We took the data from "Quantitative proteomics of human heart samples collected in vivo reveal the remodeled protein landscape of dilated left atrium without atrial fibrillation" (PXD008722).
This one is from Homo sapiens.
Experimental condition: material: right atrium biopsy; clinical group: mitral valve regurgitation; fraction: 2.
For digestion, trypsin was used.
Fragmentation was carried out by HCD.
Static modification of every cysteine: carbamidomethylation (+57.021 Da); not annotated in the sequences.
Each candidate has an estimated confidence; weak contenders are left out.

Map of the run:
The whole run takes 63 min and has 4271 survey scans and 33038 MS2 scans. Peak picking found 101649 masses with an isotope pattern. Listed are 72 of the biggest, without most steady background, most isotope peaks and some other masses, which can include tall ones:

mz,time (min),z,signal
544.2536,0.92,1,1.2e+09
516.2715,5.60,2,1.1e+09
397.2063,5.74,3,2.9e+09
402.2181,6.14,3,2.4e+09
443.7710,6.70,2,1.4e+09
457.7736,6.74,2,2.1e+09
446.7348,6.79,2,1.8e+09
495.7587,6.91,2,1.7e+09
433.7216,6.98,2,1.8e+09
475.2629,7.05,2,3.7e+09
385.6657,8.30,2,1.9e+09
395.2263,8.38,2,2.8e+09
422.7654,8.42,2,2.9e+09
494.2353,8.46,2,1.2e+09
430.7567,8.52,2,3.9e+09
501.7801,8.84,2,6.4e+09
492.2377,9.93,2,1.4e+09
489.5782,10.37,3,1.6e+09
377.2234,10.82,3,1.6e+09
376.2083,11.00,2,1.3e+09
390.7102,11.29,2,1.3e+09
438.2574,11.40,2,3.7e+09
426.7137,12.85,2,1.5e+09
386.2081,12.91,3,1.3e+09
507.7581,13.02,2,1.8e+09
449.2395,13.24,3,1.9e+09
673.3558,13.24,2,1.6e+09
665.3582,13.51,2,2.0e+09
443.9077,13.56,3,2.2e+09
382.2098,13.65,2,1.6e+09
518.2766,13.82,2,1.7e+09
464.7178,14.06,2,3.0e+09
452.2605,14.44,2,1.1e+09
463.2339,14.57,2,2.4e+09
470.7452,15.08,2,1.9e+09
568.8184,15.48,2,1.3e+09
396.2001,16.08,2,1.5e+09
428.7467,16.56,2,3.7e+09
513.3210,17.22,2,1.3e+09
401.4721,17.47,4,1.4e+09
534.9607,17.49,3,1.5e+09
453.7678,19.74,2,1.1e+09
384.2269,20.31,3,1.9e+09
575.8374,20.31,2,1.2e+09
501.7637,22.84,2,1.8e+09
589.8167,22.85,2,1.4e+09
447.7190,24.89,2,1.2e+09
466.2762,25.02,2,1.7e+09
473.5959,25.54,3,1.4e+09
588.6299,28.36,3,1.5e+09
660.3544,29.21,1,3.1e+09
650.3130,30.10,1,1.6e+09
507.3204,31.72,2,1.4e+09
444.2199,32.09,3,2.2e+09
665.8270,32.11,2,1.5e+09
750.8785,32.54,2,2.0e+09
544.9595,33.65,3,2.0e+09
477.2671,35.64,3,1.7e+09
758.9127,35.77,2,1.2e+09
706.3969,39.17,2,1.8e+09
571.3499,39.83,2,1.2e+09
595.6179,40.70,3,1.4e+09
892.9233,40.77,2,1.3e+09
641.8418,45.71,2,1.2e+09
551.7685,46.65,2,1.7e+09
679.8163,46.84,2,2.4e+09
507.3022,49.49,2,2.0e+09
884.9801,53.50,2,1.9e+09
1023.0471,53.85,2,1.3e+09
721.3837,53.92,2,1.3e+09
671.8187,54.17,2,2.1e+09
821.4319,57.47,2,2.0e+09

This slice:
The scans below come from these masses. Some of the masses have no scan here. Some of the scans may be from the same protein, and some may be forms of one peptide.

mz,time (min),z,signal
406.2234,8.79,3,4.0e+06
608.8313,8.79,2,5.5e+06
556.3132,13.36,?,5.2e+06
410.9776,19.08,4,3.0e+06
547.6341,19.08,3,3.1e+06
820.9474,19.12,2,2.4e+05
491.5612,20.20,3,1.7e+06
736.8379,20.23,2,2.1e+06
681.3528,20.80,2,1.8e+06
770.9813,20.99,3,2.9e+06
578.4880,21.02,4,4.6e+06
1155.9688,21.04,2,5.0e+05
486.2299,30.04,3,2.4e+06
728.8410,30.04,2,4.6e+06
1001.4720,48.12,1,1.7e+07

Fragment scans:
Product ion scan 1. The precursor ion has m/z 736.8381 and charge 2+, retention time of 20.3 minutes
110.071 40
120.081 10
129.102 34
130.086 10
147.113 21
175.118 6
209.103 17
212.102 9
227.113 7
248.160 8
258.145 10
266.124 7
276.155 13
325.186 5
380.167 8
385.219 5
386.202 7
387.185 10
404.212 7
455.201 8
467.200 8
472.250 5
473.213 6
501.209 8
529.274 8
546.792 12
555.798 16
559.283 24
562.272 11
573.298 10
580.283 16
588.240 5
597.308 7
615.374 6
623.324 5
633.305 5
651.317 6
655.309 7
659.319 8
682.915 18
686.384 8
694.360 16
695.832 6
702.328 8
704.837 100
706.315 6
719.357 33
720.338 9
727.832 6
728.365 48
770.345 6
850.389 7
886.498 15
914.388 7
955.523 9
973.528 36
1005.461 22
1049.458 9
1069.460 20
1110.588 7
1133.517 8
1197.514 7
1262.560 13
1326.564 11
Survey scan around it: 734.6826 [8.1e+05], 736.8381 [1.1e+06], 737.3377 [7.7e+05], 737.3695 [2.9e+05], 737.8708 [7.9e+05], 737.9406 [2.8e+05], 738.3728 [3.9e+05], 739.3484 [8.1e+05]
Ions assigned:
  120.08 immonium F
  129.10 y1-H2O
  130.09 y1-NH3
  147.11 y1
  227.11 b2-NH3
  258.15 y2-H2O
  276.16 y2
  386.20 y3-H2O
  387.19 y3-NH3
  404.21 y3
  472.25 int RVTD
  559.28 b5
  704.84 parent-CH4SO^2
  706.32 b6
  727.83 parent-H2O^2
  850.39 y7-CH4SO
  914.39 y7
  1005.46 b9-CH4SO
  1069.46 b9
  1133.52 b10-CH4SO
  1197.51 b10
  1262.56 b11-CH4SO
  1326.56 b11
Proposed sequence: SRVTDM[Oxidation]FTDQEK
Est. probability: 0.90

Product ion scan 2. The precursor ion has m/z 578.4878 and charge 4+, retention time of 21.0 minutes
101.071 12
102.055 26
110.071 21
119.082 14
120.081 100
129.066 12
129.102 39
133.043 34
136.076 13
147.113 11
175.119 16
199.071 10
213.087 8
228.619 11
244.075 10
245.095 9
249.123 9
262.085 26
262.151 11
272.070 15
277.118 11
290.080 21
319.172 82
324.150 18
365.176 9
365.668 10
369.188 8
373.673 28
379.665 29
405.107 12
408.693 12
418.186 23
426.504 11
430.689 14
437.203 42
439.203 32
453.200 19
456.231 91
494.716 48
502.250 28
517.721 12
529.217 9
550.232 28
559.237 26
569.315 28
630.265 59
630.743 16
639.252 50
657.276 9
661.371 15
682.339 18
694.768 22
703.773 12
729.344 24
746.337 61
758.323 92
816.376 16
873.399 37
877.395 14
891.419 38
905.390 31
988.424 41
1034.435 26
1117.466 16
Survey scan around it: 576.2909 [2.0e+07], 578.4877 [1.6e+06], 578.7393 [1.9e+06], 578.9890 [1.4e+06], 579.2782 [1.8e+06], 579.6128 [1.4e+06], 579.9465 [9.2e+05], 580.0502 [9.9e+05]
Ions assigned:
  101.07 immonium Q
  102.06 immonium E
  110.07 immonium H
  120.08 immonium F
  133.04 immonium C(cam)
  175.12 y1
  213.09 int PD
  228.62 y4^2
  244.08 b2-H2O
  249.12 int FE-CO
  262.09 b2
  262.15 y2
  272.07 int EC-H2O
  277.12 int FE
  290.08 int EC
  319.17 y3
  365.18 y6^2
  369.19 int RPD
  379.67 b6^2
  405.11 int CED
  408.69 y7^2
  418.19 b3
  426.50 y11^3
  437.20 y8^2
  439.20 y4-NH3
  453.20 b7^2
  456.23 y4
  494.72 y9^2
  517.72 b8^2
  529.22 int CRPD
  550.23 y10-H2O^2
  559.24 y10^2
  569.32 y5
  630.27 b5
  630.74 y11-NH3^2
  639.25 y11^2
  694.77 y12-H2O^2
  703.77 y12^2
  729.34 y6
  758.32 b6
  816.38 y7
  873.40 y8
  877.40 a7
  905.39 b7
  988.42 y9
  1034.44 b8
  1117.47 y10
Proposed sequence: TCRPDQFECEDGSCIHGSR
Est. probability: 0.99

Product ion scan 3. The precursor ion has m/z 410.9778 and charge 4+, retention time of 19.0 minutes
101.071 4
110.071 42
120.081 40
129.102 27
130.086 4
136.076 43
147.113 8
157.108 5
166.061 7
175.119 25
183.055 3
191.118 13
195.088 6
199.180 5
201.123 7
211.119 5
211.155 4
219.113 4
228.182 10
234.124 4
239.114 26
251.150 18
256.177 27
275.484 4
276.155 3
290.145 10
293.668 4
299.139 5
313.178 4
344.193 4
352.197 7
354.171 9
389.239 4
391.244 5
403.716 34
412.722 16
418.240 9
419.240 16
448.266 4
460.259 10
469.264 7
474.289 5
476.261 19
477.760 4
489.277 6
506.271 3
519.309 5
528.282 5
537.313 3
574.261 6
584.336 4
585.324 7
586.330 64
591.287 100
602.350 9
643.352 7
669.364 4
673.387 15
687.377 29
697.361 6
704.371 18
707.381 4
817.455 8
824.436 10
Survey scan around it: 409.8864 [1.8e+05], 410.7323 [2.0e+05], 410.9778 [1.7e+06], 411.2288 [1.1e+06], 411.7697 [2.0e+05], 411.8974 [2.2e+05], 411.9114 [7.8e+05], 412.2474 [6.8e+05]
Ions assigned:
  110.07 immonium H
  120.08 b2-NH3^2
  136.08 immonium Y
  157.11 y1-H2O
  175.12 y1
  211.12 int HT-CO
  228.18 a2
  239.11 int HT
  251.15 int IH
  256.18 b2
  275.48 y7^3
  290.15 y2
  293.67 y5^2
  313.18 y8^3
  344.19 y6^2
  352.20 int IHT
  391.24 a3
  403.72 y7-H2O^2
  412.72 y7^2
  418.24 y3
  419.24 b3
  448.27 a4
  460.26 y8-H2O^2
  469.26 y8^2
  476.26 b4
  477.76 b8^2
  489.28 y4
  528.28 b9^2
  574.26 b5-NH3
  586.33 y5
  591.29 b5
  669.36 y6-H2O
  687.38 y6
  704.37 b6
  817.46 b7
  824.44 y7
Proposed sequence: RVYGDIIHTPAKDR
Est. probability: 0.99

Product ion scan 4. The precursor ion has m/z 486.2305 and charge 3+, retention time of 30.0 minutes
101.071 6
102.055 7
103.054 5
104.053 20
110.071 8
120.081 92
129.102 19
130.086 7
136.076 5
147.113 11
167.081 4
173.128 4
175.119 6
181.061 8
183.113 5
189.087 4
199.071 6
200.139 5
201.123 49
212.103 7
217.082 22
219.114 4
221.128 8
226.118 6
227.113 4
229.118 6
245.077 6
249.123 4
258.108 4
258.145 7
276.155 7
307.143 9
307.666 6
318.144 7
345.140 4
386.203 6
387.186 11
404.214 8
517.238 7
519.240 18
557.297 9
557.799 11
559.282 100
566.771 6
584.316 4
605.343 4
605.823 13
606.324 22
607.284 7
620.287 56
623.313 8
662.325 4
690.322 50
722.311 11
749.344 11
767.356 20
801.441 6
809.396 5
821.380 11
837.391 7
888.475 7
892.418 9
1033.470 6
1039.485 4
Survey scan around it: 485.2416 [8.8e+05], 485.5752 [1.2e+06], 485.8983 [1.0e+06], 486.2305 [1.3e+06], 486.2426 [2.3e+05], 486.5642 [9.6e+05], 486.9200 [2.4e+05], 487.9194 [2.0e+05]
Relative to scan 1, this peptide measures about 15.99 Da lighter. The peaks in common include scan 1's b5, y1, y2 and y3. Shifted by that mass: that scan's b6 to 690.32.
Ions assigned:
  101.07 immonium Q
  102.06 immonium E
  104.05 immonium M
  120.08 immonium F
  129.10 y1-H2O
  130.09 y1-NH3
  147.11 y1
  173.13 int VT-CO
  183.11 int VT-H2O
  189.09 int TD-CO
  199.07 int TD-H2O
  201.12 int VT
  217.08 int TD
  221.13 int FT-CO
  227.11 b2-NH3
  249.12 int FT
  258.11 int QE
  258.15 y2-H2O
  276.16 y2
  345.14 int TDQ
  386.20 y3-H2O
  387.19 y3-NH3
  404.21 y3
  519.24 y4
  559.28 b5
  620.29 y5
  662.33 a6
  690.32 b6
  749.34 y6-H2O
  767.36 y6
  809.40 a7
  837.39 b7
Proposed sequence: SRVTDMFTDQEK
Est. probability: 0.99

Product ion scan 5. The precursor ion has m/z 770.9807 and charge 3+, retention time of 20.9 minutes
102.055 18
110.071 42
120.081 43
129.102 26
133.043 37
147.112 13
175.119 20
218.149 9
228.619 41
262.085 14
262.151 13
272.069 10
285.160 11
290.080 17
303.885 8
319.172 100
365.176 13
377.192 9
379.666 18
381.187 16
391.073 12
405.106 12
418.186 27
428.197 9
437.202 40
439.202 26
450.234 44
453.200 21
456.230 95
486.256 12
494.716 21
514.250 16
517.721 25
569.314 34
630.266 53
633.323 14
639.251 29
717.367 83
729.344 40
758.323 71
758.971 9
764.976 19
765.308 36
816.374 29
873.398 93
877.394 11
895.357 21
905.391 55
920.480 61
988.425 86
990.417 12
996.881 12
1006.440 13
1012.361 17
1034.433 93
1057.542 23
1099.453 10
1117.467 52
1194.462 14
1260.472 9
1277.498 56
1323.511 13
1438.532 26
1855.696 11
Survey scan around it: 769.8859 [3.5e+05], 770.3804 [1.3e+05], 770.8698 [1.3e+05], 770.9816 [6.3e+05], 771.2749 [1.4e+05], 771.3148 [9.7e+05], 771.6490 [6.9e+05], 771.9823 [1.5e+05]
The same neutral mass as scan 2, in a different charge state and at about the same time. The peaks in common include that scan's y6^2, y7, y8, y8^2, y9, y9^2, y10 and y11^2.
Ions assigned:
  102.06 immonium E
  110.07 immonium H
  120.08 immonium F
  133.04 immonium C(cam)
  175.12 y1
  228.62 y4^2
  262.09 b2
  262.15 y2
  272.07 int EC-H2O
  285.16 y5^2
  290.08 int EC
  319.17 y3
  365.18 y6^2
  379.67 b6^2
  405.11 int CED
  418.19 b3
  428.20 y8-H2O^2
  437.20 y8^2
  439.20 y4-NH3
  453.20 b7^2
  456.23 y4
  494.72 y9^2
  517.72 b8^2
  569.31 y5
  630.27 b5
  639.25 y11^2
  729.34 y6
  758.32 b6
  764.98 parent-H2O^3
  765.31 parent-NH3^3
  816.37 y7
  873.40 y8
  877.39 a7
  905.39 b7
  988.43 y9
  996.88 b16^2
  1006.44 a8
  1034.43 b8
  1099.45 y10-H2O
  1117.47 y10
  1194.46 b9
  1260.47 y11-NH3
  1277.50 y11
  1323.51 b10
  1438.53 b11
  1855.70 b15
Proposed sequence: TCRPDQFECEDGSCIHGSR
Est. probability: 0.99

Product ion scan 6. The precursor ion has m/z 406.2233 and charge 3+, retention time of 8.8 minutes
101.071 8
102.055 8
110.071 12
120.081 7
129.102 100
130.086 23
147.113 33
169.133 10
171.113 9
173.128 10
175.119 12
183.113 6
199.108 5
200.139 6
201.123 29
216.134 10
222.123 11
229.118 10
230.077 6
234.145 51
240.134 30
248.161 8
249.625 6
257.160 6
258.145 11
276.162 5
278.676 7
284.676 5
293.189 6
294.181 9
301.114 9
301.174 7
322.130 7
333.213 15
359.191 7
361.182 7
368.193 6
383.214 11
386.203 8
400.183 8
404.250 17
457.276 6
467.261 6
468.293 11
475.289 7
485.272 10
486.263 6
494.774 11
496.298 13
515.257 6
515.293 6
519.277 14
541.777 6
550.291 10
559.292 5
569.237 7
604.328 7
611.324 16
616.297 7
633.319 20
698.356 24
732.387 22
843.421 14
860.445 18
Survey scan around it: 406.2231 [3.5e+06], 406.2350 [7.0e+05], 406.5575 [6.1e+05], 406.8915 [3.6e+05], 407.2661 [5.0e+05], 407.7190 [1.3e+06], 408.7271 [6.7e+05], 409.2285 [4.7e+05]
Ions assigned:
  101.07 immonium Q
  102.06 immonium E
  129.10 y1-H2O
  130.09 y1-NH3
  147.11 y1
  171.11 int AV
  201.12 a2
  216.13 y2-H2O
  229.12 b2
  230.08 int ND
  234.15 y2
  240.13 int EK-H2O
  257.16 int KQ
  258.15 int EK
  301.11 int NDA
  333.21 y3
  368.19 int EKQ-H2O
  386.20 int EKQ
  400.18 int VNDA
  404.25 y4
  457.28 a4
  467.26 b4-H2O
  485.27 b4
  486.26 y9-NH3^2
  494.77 y9^2
  519.28 y5
  550.29 y10-H2O^2
  559.29 y10^2
  616.30 y6-NH3
  633.32 y6
  732.39 y7
  843.42 y8-NH3
  860.45 y8
Proposed sequence: VEKQVNDAVSK
Est. probability: 0.99

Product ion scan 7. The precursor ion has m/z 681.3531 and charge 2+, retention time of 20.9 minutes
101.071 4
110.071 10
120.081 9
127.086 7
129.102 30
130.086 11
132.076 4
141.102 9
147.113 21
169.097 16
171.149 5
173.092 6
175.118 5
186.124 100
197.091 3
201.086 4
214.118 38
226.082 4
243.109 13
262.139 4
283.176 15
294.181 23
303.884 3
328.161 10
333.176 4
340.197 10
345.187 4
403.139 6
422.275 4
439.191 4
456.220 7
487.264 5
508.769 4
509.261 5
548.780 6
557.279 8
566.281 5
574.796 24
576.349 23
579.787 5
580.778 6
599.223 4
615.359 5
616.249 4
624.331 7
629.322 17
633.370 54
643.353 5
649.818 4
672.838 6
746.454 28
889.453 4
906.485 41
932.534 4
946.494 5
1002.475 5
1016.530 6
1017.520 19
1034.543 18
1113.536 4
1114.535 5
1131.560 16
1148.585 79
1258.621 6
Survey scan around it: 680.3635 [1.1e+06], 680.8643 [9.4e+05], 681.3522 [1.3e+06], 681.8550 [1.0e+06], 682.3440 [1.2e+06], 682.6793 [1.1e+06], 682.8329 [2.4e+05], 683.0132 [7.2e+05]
Ions assigned:
  101.07 immonium Q
  120.08 immonium F
  129.10 y1-H2O
  130.09 y1-NH3
  147.11 y1
  186.12 a2
  197.09 b2-NH3
  214.12 b2
  243.11 int NQ
  283.18 int PGK
  294.18 y2
  328.16 b3
  340.20 int GPGK
  403.14 int NQC
  422.28 y3
  439.19 b4-NH3
  456.22 b4
  509.26 y9-NH3^2
  566.28 y10-NH3^2
  574.80 y10^2
  576.35 y5
  599.22 b5-NH3
  616.25 b5
  624.33 y11^2
  633.37 y6
  672.84 parent-NH3^2
  746.45 y7
  889.45 y8-NH3
  906.49 y8
  1017.52 y9-NH3
  1034.54 y9
  1131.56 y10-NH3
  1148.59 y10
Proposed sequence: NVNQCLGPGKFK
Est. probability: 0.99

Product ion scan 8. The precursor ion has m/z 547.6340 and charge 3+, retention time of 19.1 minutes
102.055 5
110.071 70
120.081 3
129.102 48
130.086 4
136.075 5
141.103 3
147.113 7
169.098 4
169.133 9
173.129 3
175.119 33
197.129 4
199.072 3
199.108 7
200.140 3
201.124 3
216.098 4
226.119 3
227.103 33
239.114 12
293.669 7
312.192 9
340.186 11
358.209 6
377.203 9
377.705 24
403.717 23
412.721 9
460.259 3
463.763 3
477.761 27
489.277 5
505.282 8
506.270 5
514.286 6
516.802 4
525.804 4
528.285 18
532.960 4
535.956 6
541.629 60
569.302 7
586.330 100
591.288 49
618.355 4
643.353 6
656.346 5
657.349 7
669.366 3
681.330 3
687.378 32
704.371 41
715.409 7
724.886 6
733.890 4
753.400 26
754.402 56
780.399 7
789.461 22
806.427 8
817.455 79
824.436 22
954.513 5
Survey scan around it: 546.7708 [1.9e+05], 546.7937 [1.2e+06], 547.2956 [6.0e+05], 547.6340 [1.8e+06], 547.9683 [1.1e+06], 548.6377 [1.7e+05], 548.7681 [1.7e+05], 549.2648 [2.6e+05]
Same neutral mass as scan 3, in a different charge state and at about the same time. Recurring here: scan 3's b9^2, y1, y4, y5, y5^2, y6, y7 and y7^2.
Ions assigned:
  110.07 immonium H
  136.08 immonium Y
  141.10 int PA-CO
  169.10 int PA
  175.12 y1
  199.11 int TP
  200.14 int AK
  239.11 int HT
  293.67 y5^2
  403.72 y7-H2O^2
  412.72 y7^2
  460.26 y8-H2O^2
  477.76 b8^2
  489.28 y4
  516.80 y9-H2O^2
  525.80 y9^2
  528.29 b9^2
  541.63 parent-H2O^3
  569.30 y5-NH3
  586.33 y5
  591.29 b5
  669.37 y6-H2O
  687.38 y6
  704.37 b6
  724.89 b13-H2O^2
  733.89 b13^2
  789.46 a7
  806.43 y7-H2O
  817.46 b7
  824.44 y7
  954.51 b8
Proposed sequence: RVYGDIIHTPAKDR
Est. probability: 0.99

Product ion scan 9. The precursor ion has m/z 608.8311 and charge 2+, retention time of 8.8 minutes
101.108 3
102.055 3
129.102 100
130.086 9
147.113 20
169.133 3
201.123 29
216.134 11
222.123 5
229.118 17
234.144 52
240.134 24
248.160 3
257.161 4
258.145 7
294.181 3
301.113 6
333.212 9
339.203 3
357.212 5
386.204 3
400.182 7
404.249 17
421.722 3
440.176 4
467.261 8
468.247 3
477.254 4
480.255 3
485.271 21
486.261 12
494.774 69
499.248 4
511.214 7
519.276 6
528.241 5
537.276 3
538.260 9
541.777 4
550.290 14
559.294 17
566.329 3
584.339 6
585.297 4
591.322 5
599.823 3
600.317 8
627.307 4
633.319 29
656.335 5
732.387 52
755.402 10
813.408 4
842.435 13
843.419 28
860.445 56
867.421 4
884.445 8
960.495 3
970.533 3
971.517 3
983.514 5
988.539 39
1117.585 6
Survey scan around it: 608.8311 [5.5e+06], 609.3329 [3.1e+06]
Same neutral mass as scan 6, at another charge and at about the same time. Recurring here: scan 6's y3, y4, y5, y6, y7, y8, y9^2 and y10^2.
Ions assigned:
  101.11 immonium K
  102.06 immonium E
  129.10 y1-H2O
  130.09 y1-NH3
  147.11 y1
  201.12 a2
  216.13 y2-H2O
  229.12 b2
  234.14 y2
  240.13 int EK-H2O
  257.16 int KQ
  258.15 int EK
  301.11 int NDA
  333.21 y3
  339.20 b3-H2O
  357.21 b3
  386.20 int EKQ
  400.18 int VNDA
  404.25 y4
  421.72 y8-H2O^2
  467.26 b4-H2O
  468.25 b4-NH3
  485.27 b4
  486.26 y9-NH3^2
  494.77 y9^2
  519.28 y5
  550.29 y10-H2O^2
  559.29 y10^2
  566.33 b5-H2O
  584.34 b5
  599.82 parent-H2O^2
  600.32 parent-NH3^2
  633.32 y6
  732.39 y7
  813.41 b7
  842.44 y8-H2O
  843.42 y8-NH3
  860.45 y8
  867.42 b8-NH3
  884.45 b8
  970.53 y9-H2O
  971.52 y9-NH3
  983.51 b9
  988.54 y9
  1117.59 y10
Proposed sequence: VEKQVNDAVSK
Est. probability: 0.99

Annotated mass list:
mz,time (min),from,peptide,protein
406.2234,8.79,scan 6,VEKQVNDAVSK,ALDH5A1
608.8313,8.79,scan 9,VEKQVNDAVSK,ALDH5A1
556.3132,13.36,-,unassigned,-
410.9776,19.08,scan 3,RVYGDIIHTPAKDR,ALDH5A1
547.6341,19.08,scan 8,RVYGDIIHTPAKDR,ALDH5A1
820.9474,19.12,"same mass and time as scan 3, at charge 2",RVYGDIIHTPAKDR,ALDH5A1
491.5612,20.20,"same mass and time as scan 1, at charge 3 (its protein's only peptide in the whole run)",SRVTDM[Oxidation]FTDQEK,CCDC90B (rests on one peptide)
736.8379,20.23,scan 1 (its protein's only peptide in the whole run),SRVTDM[Oxidation]FTDQEK,CCDC90B (rests on one peptide)
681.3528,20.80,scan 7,NVNQCLGPGKFK,VLDLR
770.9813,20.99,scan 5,TCRPDQFECEDGSCIHGSR,VLDLR
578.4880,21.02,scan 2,TCRPDQFECEDGSCIHGSR,VLDLR
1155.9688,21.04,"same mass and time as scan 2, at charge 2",TCRPDQFECEDGSCIHGSR,VLDLR
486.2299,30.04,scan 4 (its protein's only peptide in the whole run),SRVTDMFTDQEK,CCDC90B (rests on one peptide)
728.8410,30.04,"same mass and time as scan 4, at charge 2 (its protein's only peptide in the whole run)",SRVTDMFTDQEK,CCDC90B (rests on one peptide)
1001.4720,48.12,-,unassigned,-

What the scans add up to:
- Scans 2, 5 and 7: 2 peptides of Very low-density lipoprotein receptor (VLDLR, P98155). These scans cover residues 277-295 and 314-325 of its 873 residues.
- Scans 3, 6, 8 and 9: 2 peptides of Succinate-semialdehyde dehydrogenase, mitochondrial (ALDH5A1, P51649). These scans cover residues 173-186 and 392-402 of its 535 residues.